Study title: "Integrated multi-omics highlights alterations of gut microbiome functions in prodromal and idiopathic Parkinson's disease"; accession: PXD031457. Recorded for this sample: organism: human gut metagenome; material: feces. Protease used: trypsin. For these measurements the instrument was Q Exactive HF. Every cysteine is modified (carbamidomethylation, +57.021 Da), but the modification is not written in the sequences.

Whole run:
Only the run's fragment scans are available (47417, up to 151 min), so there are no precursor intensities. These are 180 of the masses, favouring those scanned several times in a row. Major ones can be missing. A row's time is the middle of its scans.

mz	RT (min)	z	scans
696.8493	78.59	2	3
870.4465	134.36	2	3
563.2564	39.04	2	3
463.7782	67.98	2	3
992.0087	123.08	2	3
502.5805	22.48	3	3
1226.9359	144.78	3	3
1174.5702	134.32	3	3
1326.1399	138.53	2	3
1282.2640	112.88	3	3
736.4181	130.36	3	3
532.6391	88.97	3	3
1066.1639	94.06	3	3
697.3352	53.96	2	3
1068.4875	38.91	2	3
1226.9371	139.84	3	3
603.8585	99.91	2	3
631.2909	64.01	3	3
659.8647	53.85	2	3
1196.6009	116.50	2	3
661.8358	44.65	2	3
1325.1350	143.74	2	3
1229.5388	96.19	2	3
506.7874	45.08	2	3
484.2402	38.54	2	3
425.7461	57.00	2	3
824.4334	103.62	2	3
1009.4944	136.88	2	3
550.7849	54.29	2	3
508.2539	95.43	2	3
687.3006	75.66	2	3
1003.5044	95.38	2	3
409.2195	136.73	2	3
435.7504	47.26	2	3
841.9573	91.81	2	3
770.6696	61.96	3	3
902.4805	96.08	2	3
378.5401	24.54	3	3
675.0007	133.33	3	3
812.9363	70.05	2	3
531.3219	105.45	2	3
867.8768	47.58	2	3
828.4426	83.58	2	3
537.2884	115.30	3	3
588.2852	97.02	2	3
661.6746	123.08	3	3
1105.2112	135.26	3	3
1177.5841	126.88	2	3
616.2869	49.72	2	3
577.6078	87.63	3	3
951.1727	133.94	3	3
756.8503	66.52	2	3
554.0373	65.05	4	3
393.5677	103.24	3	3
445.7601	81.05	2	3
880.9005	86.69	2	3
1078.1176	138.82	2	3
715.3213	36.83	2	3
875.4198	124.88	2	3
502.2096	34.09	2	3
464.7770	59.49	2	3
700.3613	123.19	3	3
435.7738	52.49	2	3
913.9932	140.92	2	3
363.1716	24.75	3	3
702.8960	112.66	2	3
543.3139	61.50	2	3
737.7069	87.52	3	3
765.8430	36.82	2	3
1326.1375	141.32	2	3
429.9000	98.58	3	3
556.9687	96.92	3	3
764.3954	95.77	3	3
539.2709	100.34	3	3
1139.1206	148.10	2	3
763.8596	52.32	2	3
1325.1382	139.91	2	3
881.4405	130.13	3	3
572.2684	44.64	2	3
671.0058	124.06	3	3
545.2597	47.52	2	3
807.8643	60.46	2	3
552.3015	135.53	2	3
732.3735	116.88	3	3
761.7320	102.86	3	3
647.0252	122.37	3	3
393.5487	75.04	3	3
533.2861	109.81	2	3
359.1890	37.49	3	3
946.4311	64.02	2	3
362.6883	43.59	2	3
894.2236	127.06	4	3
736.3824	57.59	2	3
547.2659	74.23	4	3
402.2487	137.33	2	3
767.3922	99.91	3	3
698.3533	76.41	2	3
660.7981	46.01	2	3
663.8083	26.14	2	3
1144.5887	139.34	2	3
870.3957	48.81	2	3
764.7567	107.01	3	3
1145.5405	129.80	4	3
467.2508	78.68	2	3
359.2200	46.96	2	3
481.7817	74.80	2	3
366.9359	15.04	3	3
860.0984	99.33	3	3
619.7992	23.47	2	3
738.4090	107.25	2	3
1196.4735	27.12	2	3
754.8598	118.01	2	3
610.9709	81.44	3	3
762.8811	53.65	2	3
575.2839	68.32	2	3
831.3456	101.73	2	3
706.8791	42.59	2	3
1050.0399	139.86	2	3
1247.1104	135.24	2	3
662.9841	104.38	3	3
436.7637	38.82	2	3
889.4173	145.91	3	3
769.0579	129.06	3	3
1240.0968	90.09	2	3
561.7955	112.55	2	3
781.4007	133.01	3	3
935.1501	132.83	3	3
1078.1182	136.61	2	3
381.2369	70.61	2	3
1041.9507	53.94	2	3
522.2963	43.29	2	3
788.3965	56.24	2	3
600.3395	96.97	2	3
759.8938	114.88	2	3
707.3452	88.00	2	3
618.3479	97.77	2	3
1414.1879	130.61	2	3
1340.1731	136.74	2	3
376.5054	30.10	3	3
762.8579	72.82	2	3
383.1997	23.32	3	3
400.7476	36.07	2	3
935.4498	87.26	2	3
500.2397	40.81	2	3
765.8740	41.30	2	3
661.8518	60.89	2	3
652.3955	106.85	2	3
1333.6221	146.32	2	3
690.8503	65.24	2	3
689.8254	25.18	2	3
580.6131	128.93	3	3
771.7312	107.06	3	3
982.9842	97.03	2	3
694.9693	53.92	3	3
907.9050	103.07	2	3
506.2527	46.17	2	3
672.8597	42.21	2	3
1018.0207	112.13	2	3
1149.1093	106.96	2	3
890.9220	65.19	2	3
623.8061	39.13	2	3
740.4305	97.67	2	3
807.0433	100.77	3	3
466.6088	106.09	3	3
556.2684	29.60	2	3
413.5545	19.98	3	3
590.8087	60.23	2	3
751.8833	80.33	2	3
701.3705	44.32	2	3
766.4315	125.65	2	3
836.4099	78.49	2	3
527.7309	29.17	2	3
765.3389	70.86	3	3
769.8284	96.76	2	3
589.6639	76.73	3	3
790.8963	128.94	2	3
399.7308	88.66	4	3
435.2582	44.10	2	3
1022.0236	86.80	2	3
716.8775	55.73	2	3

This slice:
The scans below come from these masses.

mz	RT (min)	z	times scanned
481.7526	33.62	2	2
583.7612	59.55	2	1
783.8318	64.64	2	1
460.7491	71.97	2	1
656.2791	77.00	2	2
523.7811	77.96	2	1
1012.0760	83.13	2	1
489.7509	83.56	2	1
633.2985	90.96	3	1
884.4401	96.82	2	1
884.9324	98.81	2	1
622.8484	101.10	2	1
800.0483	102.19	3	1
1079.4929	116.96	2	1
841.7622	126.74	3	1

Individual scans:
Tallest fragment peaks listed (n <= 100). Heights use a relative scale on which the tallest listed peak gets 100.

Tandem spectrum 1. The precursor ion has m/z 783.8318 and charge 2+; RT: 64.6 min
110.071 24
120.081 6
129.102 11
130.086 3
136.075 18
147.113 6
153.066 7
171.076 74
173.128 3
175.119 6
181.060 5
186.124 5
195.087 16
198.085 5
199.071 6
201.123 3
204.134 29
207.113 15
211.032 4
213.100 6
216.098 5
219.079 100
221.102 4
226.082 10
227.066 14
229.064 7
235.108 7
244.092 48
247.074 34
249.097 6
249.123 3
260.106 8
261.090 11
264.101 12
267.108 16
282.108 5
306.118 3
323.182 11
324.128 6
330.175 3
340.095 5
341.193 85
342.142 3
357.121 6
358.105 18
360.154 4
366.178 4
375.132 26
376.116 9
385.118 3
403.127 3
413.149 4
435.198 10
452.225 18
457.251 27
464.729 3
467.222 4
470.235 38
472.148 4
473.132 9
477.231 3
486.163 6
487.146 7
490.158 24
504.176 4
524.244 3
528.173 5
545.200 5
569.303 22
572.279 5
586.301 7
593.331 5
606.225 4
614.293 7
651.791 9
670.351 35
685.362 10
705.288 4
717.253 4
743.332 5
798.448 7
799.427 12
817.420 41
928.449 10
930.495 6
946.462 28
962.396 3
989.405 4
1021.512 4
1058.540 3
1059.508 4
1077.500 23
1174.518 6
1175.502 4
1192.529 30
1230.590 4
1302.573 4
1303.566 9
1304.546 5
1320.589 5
Proposed sequence: DMQDMEFTVEHGK, probability 99%
Labelled peaks: Imm-H 110.07, Imm-F 120.08, y1-18 129.10, y1-17 130.09, y1 147.11, TV-28 internal 173.13, y2-18 186.12, HG internal 195.09, TV internal 201.12, y2 204.13, QD-28 internal 216.10, a2 219.08, b2-18 229.06, QD internal 244.09, b2 247.07, EH-18 internal 249.10, FT internal 249.12, MQ internal 260.11, ME internal 261.09, EH internal 267.11, EHG-18 internal 306.12, y3-18 323.18, EHG internal 324.13, y3 341.19, b3-18 357.12, b3-17 358.11, VEH internal 366.18, b3 375.13, DME internal 376.12, y4-18 452.23, y8-18^2 464.73, TVEH internal 467.22, y4 470.24, b4-18 472.15, b4-17 473.13, EFTV internal 477.23, b4 490.16, QDME internal 504.18, y5 569.30, y11-18^2 651.79, y6 670.35, y7 817.42, y8-18 928.45, y8 946.46, y9 1077.50, y10-18 1174.52, y10-17 1175.50, y10 1192.53, y11-18 1302.57, y11-17 1303.57, y11 1320.59

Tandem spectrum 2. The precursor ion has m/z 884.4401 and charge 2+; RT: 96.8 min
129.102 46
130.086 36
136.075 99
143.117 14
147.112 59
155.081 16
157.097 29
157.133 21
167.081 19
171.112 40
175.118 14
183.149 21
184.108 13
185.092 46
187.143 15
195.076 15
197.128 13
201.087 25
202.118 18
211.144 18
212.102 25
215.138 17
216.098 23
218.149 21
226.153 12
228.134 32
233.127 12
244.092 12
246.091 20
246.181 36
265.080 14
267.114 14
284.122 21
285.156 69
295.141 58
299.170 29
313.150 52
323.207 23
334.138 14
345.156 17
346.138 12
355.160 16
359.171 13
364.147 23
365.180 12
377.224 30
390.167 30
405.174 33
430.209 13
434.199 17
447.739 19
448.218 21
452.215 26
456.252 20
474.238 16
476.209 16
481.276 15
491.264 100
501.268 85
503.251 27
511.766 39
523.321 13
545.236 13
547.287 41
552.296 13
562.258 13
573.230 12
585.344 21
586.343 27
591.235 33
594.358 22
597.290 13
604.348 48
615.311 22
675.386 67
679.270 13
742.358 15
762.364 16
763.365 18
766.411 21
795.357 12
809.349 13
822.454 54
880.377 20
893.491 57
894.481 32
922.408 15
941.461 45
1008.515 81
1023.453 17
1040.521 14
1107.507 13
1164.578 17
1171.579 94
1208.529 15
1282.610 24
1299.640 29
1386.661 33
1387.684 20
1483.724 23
Proposed sequence: LGNPSQYDAFAINMVK, probability 99%
Labelled peaks: y1-18 129.10, y1-17 130.09, Imm-Y 136.08, a2 143.12, y1 147.11, b2 171.11, y2 246.18, b3 285.16, PSQ-18 internal 295.14, AIN internal 299.17, PSQ internal 313.15, DAF internal 334.14, NMV internal 345.16, INM internal 359.17, b4-17 365.18, y3 377.22, DAFA internal 405.17, AINM internal 430.21, b5-17 452.22, y4-17 474.24, PSQY internal 476.21, y4 491.26, y5 604.35, y6 675.39, y13^2 742.36, y7 822.45, y8 893.49, y9 1008.52, y10 1171.58, y11-17 1282.61, y11 1299.64, y12 1386.66, y13 1483.72

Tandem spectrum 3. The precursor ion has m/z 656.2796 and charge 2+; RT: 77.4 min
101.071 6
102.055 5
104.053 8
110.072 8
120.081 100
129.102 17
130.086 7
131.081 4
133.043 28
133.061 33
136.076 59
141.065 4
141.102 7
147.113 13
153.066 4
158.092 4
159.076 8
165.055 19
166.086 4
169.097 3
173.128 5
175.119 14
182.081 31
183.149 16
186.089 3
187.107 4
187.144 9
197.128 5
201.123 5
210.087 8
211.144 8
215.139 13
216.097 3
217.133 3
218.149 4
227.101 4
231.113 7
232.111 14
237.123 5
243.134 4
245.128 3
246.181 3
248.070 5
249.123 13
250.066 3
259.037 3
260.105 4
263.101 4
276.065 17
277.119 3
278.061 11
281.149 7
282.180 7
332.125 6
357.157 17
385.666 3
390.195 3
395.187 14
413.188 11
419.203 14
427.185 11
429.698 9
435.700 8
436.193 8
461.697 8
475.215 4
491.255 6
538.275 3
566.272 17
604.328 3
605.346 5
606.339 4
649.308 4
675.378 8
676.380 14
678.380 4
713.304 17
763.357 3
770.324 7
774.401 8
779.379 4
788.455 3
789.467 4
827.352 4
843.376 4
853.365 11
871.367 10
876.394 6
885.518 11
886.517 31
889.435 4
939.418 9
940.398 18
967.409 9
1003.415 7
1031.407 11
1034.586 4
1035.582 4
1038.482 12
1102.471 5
Proposed sequence: RFDFM(ox)GTCVY, probability 99%
Labelled peaks: Imm-M 104.05, Imm-F 120.08, Imm-C(cam) 133.04, Imm-Y 136.08, y1 182.08, y2 281.15, b5^2 357.16, b6^2 385.67, b3 419.20, b7-18^2 427.19, b7^2 436.19, a4 538.28, b4 566.27, b5-64 649.31, b5 713.30, b6 770.32, a7 843.38, b7-18 853.37, b7 871.37, b8-64 967.41, a8 1003.42, b8 1031.41

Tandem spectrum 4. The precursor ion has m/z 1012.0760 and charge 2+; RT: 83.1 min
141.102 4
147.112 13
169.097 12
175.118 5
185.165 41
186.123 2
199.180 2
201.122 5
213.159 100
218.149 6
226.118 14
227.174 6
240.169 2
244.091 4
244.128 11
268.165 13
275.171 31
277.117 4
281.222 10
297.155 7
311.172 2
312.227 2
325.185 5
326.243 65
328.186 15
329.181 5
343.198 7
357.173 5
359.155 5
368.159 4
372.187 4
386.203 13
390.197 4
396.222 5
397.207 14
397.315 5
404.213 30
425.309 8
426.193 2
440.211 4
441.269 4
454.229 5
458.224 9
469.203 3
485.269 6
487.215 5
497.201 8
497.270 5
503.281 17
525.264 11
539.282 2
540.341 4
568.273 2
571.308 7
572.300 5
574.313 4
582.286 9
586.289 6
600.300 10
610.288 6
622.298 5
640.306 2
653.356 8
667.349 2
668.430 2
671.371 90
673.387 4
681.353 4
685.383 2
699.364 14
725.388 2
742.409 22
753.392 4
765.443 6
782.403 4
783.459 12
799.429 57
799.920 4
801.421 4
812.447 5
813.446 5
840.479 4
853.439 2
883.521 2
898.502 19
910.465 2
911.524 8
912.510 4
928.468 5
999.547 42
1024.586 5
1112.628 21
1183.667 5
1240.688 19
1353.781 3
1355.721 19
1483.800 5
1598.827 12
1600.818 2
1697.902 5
Proposed sequence: VLLVDKDGAITVGAPAVEGAK, probability 99%
Labelled peaks: AP-28 internal 141.10, y1 147.11, AP internal 169.10, a2 185.17, LL-28 internal 199.18, y2-17 201.12, b2 213.16, y2 218.15, GAP internal 226.12, LL internal 227.17, DGA internal 244.09, DK internal 244.13, PAV internal 268.17, y3 275.17, GAPA internal 297.16, VGAP internal 325.19, b3 326.24, LVD internal 328.19, TVGA internal 329.18, VDK internal 343.20, DKD internal 359.16, KDGA internal 372.19, y4-18 386.20, PAVE internal 397.21, a4 397.32, y4 404.21, b4 425.31, LLVD internal 441.27, PAVEG internal 454.23, VDKD internal 458.22, y5-18 485.27, y5 503.28, PAVEGA internal 525.26, b5 540.34, y6 574.31, y7-18 653.36, b6 668.43, y7 671.37, y8-17 725.39, y8 742.41, b7-18 765.44, y9-17 782.40, b7 783.46, y9 799.43, y17^2 799.92, b8 840.48, a9 883.52, y10 898.50, b9 911.52, y11 999.55, y12 1112.63, y13 1183.67, y14 1240.69, y15 1355.72, y16 1483.80, y17 1598.83, y18 1697.90

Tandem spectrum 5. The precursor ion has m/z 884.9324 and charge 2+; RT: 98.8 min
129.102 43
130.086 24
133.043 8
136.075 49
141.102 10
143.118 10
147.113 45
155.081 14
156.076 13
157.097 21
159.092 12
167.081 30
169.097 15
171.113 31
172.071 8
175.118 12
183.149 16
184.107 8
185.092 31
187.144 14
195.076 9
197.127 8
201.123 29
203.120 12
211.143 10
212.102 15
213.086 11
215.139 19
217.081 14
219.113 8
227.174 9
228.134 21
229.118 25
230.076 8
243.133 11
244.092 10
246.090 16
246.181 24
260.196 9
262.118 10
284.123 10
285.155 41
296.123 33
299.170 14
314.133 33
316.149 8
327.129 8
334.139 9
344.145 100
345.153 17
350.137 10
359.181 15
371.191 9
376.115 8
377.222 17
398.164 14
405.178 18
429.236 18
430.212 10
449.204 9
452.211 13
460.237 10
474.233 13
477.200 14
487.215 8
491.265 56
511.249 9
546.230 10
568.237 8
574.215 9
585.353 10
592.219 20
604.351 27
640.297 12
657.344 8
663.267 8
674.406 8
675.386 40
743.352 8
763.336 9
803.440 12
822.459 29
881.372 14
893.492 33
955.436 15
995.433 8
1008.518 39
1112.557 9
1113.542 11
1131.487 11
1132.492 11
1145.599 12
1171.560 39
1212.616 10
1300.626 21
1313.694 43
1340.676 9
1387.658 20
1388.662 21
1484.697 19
Compared with scan 2, this peptide measures about 0.98 Da heavier. Recurring here: scan 2's y2, y3, y4, y5, y6, y7, y8 and y9. Moved by the same mass: scan 2's y11 to 1300.63, y12 to 1387.66, y13 to 1484.70.
Proposed sequence: LGNPSQ(deam)YDAFAINMVK, probability 98%
Labelled peaks: y1-18 129.10, y1-17 130.09, Imm-Y 136.08, a2 143.12, y1 147.11, b2 171.11, y2 246.18, b3 285.16, PSQ(deam)-18 internal 296.12, AIN internal 299.17, PSQ(deam) internal 314.13, DAF internal 334.14, YDA internal 350.14, y3 377.22, DAFA internal 405.18, AINM internal 430.21, b5-17 452.21, y4-17 474.23, PSQ(deam)Y internal 477.20, y4 491.27, y5 604.35, PSQ(deam)YDA internal 663.27, y6 675.39, y7 822.46, y8 893.49, y9 1008.52, y11 1300.63, y12 1387.66, y12 13C 1388.66, y13 1484.70

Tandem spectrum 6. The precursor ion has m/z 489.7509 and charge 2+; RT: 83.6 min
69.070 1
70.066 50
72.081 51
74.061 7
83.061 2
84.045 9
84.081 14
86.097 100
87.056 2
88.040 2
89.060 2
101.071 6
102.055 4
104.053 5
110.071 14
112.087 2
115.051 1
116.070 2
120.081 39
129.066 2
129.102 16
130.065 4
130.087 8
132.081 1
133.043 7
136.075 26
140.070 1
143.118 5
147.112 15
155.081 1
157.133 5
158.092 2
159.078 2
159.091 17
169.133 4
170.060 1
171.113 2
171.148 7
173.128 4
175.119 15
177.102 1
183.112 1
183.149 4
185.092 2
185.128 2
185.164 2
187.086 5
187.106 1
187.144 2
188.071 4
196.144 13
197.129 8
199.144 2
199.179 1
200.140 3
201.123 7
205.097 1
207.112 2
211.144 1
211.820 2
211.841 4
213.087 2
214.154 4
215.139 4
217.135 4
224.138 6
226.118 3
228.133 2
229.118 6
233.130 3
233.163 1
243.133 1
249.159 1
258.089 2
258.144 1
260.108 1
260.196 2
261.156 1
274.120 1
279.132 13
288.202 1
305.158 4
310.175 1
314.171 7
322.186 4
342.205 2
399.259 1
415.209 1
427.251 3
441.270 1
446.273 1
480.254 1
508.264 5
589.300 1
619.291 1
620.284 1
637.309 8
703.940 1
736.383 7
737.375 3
Proposed sequence: unassigned

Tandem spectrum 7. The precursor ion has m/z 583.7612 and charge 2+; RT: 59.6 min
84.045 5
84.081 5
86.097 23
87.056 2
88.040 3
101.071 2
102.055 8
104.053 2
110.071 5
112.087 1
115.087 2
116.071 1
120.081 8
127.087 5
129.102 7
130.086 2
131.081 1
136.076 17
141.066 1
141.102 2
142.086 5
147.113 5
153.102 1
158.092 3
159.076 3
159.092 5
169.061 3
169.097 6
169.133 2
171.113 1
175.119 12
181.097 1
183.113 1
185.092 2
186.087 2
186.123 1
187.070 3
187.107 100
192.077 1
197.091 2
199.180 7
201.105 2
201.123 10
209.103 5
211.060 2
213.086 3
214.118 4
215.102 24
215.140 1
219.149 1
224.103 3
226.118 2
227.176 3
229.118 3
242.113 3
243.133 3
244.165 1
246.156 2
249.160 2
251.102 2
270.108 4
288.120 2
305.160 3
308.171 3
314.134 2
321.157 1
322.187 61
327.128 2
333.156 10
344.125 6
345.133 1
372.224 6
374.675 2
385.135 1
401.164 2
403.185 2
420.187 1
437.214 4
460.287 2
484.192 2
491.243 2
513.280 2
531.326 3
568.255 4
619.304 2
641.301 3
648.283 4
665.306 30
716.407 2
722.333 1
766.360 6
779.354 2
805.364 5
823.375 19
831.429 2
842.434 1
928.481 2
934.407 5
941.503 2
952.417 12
Proposed sequence: DVEGTPMDFR, probability 99%
Labelled peaks: Imm-E-18 84.05, a1 88.04, Imm-E 102.06, Imm-M 104.05, Imm-R-17 112.09, Imm-F 120.08, GT-28 internal 131.08, GT-18 internal 141.07, y1-17 158.09, GT internal 159.08, EG-18 internal 169.06, y1 175.12, EG internal 187.07, a2 187.11, b2-18 197.09, VE-28 internal 201.12, b2 215.10, VE internal 229.12, EGT-18 internal 270.11, EGT internal 288.12, y2-17 305.16, y2 322.19, y5^2 333.16, PMD internal 344.13, y6-18^2 374.68, b4 401.16, y7-18^2 403.19, y3-17 420.19, y3 437.21, y4 568.26, y5-17 648.28, y5 665.31, y6 766.36, y7-18 805.36, y7 823.38, y8-18 934.41, y8 952.42

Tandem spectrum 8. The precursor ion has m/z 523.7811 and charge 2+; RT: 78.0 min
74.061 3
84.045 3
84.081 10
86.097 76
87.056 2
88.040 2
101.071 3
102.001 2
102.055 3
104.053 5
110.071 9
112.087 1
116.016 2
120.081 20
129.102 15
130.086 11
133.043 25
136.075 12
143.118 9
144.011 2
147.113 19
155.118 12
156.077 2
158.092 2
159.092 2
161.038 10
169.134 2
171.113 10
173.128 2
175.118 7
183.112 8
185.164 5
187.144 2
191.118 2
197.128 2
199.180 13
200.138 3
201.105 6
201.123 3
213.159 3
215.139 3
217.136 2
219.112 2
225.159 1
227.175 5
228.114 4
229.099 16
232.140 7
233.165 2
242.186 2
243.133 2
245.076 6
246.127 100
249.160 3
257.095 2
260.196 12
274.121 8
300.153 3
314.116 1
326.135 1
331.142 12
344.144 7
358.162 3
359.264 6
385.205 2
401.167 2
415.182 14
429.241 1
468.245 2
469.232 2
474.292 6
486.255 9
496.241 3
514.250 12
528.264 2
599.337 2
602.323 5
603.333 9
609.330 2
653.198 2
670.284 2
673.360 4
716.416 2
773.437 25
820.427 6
Proposed sequence: CLGIEDVIK, probability 99%
Labelled peaks: Imm-E-18 84.05, Imm-K-17 84.08, Imm-L/I 86.10, Imm-D 88.04, Imm-E 102.06, y1-18 129.10, y1-17 130.09, a1 133.04, LG-28 internal 143.12, y1 147.11, LG internal 171.11, VI-28 internal 185.16, VI internal 213.16, IE-28 internal 215.14, y2-18 242.19, IE internal 243.13, ED internal 245.08, a2 246.13, y2 260.20, b2 274.12, GIE internal 300.15, EDV-18 internal 326.14, b3 331.14, EDV internal 344.14, IED internal 358.16, y3 359.26, GIED internal 415.18, y4 474.29, y5 603.33, b6-18 670.28, y6 716.42, y7 773.44

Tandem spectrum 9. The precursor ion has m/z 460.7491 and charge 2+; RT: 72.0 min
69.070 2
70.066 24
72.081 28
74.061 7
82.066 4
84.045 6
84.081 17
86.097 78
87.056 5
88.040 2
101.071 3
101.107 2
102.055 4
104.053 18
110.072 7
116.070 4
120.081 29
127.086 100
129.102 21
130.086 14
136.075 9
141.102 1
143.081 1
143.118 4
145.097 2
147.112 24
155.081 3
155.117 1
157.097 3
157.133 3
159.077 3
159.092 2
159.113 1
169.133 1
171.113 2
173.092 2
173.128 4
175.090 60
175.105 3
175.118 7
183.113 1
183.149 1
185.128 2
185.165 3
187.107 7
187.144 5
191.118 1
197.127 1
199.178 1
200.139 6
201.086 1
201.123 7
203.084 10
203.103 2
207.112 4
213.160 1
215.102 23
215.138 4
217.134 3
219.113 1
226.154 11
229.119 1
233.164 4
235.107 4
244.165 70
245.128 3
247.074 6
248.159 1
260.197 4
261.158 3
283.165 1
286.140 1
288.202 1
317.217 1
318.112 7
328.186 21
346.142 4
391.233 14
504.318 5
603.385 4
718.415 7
Proposed sequence: AMDVLFPK, probability 99%
Labelled peaks: Imm-P 70.07, Imm-V 72.08, Imm-K-17 84.08, Imm-L/I 86.10, Imm-D 88.04, Imm-K 101.11, Imm-M 104.05, Imm-F 120.08, y1-18 129.10, y1-17 130.09, y1 147.11, a2 175.09, VL-28 internal 185.17, DV-28 internal 187.11, b2 203.08, VL internal 213.16, DV internal 215.10, FP-28 internal 217.13, y2-18 226.15, LF-28 internal 233.16, y2 244.17, FP internal 245.13, MD internal 247.07, LF internal 261.16, b3 318.11, DVL internal 328.19, MDV internal 346.14, y3 391.23, y4 504.32, y5 603.39, y6 718.42

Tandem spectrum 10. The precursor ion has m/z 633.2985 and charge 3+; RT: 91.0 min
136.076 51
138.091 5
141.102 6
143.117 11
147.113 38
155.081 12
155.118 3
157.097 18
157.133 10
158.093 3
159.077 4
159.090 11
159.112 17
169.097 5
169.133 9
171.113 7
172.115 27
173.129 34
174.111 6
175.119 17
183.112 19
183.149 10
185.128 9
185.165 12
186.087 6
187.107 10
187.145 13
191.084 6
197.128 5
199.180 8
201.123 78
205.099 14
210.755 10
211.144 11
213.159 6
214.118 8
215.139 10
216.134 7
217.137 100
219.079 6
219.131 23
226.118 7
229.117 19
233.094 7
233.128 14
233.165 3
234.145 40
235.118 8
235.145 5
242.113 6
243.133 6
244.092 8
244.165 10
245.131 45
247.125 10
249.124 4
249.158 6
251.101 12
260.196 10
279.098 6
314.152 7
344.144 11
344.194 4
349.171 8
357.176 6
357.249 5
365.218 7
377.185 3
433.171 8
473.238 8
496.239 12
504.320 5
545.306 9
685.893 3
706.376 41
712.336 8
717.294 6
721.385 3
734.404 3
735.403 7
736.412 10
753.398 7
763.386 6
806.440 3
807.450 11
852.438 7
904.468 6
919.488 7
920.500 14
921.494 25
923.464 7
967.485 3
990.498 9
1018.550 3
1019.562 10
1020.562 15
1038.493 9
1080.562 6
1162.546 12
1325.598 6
Proposed sequence: VTMSGPYGDFHPIFDSK, probability 99%
Labelled peaks: Imm-Y 136.08, y1 147.11, a2 173.13, b2-18 183.11, b2 201.12, y2-18 216.13, y2 234.15, SGP internal 242.11, b3-18 314.15, y3 349.17, PYGD internal 433.17, PIFD internal 473.24, y4 496.24, y6 706.38, PYGDFH internal 717.29, y8 990.50, y10 1162.55, y11 1325.60

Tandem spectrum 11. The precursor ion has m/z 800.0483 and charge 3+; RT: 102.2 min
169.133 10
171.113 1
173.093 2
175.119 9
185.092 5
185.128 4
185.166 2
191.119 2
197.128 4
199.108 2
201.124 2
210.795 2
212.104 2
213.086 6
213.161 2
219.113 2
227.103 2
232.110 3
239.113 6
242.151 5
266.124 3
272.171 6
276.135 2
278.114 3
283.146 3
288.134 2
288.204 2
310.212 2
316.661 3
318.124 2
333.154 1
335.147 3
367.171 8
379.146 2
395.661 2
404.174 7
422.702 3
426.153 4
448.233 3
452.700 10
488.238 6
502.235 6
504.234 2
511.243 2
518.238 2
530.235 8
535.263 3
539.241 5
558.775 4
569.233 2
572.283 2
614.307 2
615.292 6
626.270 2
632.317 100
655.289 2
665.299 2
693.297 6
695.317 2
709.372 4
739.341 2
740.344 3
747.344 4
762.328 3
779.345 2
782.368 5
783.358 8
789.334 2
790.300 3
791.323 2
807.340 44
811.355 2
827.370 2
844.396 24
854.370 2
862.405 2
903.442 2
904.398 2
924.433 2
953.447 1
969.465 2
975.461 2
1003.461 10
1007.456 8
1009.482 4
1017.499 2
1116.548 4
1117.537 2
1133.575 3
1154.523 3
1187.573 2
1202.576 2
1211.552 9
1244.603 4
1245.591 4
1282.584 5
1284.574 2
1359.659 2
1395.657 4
Proposed sequence: THQYYNPVLAGFYPDPSLCR, probability 99%
Labelled peaks: PV-28 internal 169.13, y1 175.12, PS internal 185.09, LA internal 185.13, VL-28 internal 185.17, PV internal 197.13, SL internal 201.12, NP internal 212.10, PD internal 213.09, VL internal 213.16, b2 239.11, LAG internal 242.15, HQ internal 266.12, AGF internal 276.14, YN internal 278.11, PVL internal 310.21, y5^2 316.66, y2-17 318.12, y2 335.15, b3 367.17, b6-17^2 395.66, b6^2 404.17, y7^2 422.70, y3 448.23, b7^2 452.70, b8^2 502.24, y8^2 504.23, y4-17 518.24, b4 530.24, y4 535.26, b9^2 558.78, QYYN internal 569.23, y5-18 614.31, y5-17 615.29, y5 632.32, a5 665.30, b5 693.30, y6 747.34, a6 779.35, b6-18 789.33, b6 807.34, y7-17 827.37, y7 844.40, b7 904.40, a8 975.46, b8 1003.46, y8 1007.46, b9 1116.55, y9 1154.52, b10 1187.57, y10 1211.55, b11 1244.60, y11 1282.58, y12 1395.66

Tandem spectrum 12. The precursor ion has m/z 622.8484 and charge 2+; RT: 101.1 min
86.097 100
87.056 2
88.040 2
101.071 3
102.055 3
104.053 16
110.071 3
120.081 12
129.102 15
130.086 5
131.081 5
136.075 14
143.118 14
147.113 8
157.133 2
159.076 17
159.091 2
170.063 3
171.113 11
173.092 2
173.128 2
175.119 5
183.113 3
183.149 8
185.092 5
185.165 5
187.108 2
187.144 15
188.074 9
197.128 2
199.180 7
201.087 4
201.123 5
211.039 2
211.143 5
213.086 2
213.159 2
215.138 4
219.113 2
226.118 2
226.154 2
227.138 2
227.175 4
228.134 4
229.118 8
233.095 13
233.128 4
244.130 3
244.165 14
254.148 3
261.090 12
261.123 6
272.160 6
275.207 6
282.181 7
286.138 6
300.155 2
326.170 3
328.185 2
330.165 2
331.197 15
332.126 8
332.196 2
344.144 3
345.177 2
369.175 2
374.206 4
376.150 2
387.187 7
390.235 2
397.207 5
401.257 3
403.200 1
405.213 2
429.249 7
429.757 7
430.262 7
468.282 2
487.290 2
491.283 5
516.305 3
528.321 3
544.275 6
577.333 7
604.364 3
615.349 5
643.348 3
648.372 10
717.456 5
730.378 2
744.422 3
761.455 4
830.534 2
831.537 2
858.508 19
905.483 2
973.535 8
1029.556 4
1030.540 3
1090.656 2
Proposed sequence: TGIDPLAFVSPK, probability 99%
Labelled peaks: Imm-L/I 86.10, Imm-D 88.04, Imm-F 120.08, y1-18 129.10, y1-17 130.09, a2 131.08, GI-28 internal 143.12, y1 147.11, b2 159.08, GI internal 171.11, PL-28 internal 183.15, SP internal 185.09, VS internal 187.11, ID-28 internal 201.12, PL internal 211.14, DP internal 213.09, AF internal 219.11, y2-18 226.15, y2-17 227.14, ID internal 229.12, y2 244.17, b3-18 254.15, b3 272.16, PLA internal 282.18, GID internal 286.14, IDP internal 326.17, y3 331.20, LAF internal 332.20, b4-18 369.18, b4 387.19, DPLA internal 397.21, AFVS internal 405.21, PLAF internal 429.25, y8^2 429.76, y4 430.26, PLAFV internal 528.32, y5 577.33, PLAFVS internal 615.35, y6 648.37, y7-17 744.42, y7 761.46, y8 858.51, y9 973.54
Apparently also in the isolation window: MEAVLDDPYILITDKK (3+, m/z 622.00): b2 261.09, y2 275.21, b3 332.13, y3 390.24, y4 491.28, b5 544.28, y5 604.36, y7 830.53, y9 1090.66

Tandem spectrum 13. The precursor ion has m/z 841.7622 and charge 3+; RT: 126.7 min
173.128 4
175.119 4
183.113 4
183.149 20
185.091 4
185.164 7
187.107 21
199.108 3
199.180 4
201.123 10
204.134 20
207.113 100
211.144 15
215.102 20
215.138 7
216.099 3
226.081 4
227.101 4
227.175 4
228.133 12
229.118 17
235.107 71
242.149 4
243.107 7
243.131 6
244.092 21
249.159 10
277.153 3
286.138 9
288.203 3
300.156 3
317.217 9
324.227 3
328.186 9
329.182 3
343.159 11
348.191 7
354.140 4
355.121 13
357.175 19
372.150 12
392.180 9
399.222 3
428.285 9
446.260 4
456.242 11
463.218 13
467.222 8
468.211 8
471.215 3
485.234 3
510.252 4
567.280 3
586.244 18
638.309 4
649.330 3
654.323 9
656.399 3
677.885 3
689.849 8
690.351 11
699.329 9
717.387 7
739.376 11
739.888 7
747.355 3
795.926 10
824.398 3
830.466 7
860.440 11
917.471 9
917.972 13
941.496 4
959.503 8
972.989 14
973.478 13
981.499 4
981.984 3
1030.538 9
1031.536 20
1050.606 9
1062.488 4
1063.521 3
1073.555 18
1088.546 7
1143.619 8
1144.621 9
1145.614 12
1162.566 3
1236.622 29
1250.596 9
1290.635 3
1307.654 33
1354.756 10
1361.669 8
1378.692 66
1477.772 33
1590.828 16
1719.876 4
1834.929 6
Proposed sequence: AYIDVQNELVAAYNELRDELGK, probability 99%
Labelled peaks: y2-17 187.11, ID-28 internal 201.12, y2 204.13, a2 207.11, DV internal 215.10, EL-28 internal 215.14, NE-28 internal 216.10, NE-18 internal 226.08, VQ internal 228.13, ID internal 229.12, b2 235.11, VAA internal 242.15, QN internal 243.11, EL internal 243.13, NE internal 244.09, YI-28 internal 249.16, YI internal 277.15, ELG internal 300.16, y3 317.22, IDV internal 328.19, DVQ internal 343.16, b3 348.19, QNE-18 internal 354.14, NEL internal 357.18, QNE internal 372.15, YID internal 392.18, y4 446.26, IDVQ internal 456.24, b4 463.22, VQNE internal 471.22, QNEL internal 485.23, y12^2 689.85, b6 690.35, y6 717.39, y13^2 739.38, y14^2 795.93, y7 830.47, y15^2 860.44, y16^2 917.47, y16^2 13C 917.97, y8-18 941.50, y8 959.50, b17-18^2 972.99, b17-17^2 973.48, y17^2 981.50, y9 1073.56, y19^2 1088.55, y10 1236.62, y11-17 1290.64, y11 1307.65, y12-17 1361.67, y12 1378.69, y13 1477.77, y15 1719.88

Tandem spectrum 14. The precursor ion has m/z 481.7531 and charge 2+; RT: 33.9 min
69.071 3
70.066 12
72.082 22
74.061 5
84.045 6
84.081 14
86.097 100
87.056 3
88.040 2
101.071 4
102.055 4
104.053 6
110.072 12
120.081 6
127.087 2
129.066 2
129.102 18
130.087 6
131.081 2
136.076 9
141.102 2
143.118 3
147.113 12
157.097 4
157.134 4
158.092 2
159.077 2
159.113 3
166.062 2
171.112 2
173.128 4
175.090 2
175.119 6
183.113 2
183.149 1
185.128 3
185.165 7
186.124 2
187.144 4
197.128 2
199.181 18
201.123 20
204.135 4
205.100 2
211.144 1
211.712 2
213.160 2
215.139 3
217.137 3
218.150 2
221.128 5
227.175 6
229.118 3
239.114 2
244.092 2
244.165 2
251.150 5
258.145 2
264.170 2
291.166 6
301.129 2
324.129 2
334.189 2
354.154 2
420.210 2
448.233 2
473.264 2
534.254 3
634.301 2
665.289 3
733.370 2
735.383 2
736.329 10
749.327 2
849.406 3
Proposed sequence: ILAMNESGK, probability 99%
Labelled peaks: Imm-E-18 84.05, Imm-K-17 84.08, Imm-L/I 86.10, Imm-N 87.06, Imm-E 102.06, Imm-M 104.05, y1-18 129.10, y1-17 130.09, y1 147.11, LA-28 internal 157.13, LA internal 185.13, y2-18 186.12, a2 199.18, y2 204.14, b2 227.18, NE internal 244.09, y3 291.17, y4 420.21, y5 534.25, y6 665.29, y7 736.33, y8 849.41

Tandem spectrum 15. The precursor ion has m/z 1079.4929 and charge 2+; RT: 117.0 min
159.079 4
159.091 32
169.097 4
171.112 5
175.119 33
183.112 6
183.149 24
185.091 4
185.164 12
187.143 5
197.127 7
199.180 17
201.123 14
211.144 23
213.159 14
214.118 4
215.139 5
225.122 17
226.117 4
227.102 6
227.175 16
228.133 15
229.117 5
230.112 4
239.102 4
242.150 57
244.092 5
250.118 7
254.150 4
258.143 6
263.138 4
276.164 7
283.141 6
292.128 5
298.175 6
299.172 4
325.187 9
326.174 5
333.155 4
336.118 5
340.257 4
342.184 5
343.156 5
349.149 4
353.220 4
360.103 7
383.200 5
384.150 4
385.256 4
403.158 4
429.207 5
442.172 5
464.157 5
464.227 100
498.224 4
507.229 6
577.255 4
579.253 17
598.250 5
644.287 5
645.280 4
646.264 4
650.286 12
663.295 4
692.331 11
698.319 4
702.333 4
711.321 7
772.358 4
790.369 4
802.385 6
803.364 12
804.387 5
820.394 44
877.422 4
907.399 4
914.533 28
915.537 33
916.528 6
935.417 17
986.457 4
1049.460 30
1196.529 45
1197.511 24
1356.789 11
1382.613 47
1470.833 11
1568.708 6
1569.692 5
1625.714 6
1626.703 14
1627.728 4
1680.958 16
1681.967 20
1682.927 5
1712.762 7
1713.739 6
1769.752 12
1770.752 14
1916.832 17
Proposed sequence: IQFGSGWWFNDQLDGMTR, probability 99%
Labelled peaks: Imm-W 159.09, y1 175.12, LD-28 internal 201.12, b2-17 225.12, LD internal 229.12, b2 242.15, DQ internal 244.09, y2 276.16, FGS internal 292.13, QFG internal 333.16, FGSG internal 349.15, b4-17 429.21, y4 464.23, GWWF internal 577.26, y5 579.25, y6 692.33, y7-18 802.39, y7-17 803.36, y7 820.39, y8 935.42, y9 1049.46, y10 1196.53, y11 1382.61, y12 1568.71, y13 1625.71, y14 1712.76, y15 1769.75, y15 13C 1770.75, y16 1916.83

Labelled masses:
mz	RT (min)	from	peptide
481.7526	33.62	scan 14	ILAMNESGK
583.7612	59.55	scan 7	DVEGTPMDFR
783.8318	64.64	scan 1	DMQDMEFTVEHGK
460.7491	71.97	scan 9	AMDVLFPK
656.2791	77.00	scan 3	RFDFM(ox)GTCVY
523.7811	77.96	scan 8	CLGIEDVIK
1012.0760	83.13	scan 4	VLLVDKDGAITVGAPAVEGAK
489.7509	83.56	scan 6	unassigned
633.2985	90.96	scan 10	VTMSGPYGDFHPIFDSK
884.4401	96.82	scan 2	LGNPSQYDAFAINMVK
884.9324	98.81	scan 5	LGNPSQ(deam)YDAFAINMVK
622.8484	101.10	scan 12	TGIDPLAFVSPK
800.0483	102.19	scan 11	THQYYNPVLAGFYPDPSLCR
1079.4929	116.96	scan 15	IQFGSGWWFNDQLDGMTR
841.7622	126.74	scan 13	AYIDVQNELVAAYNELRDELGK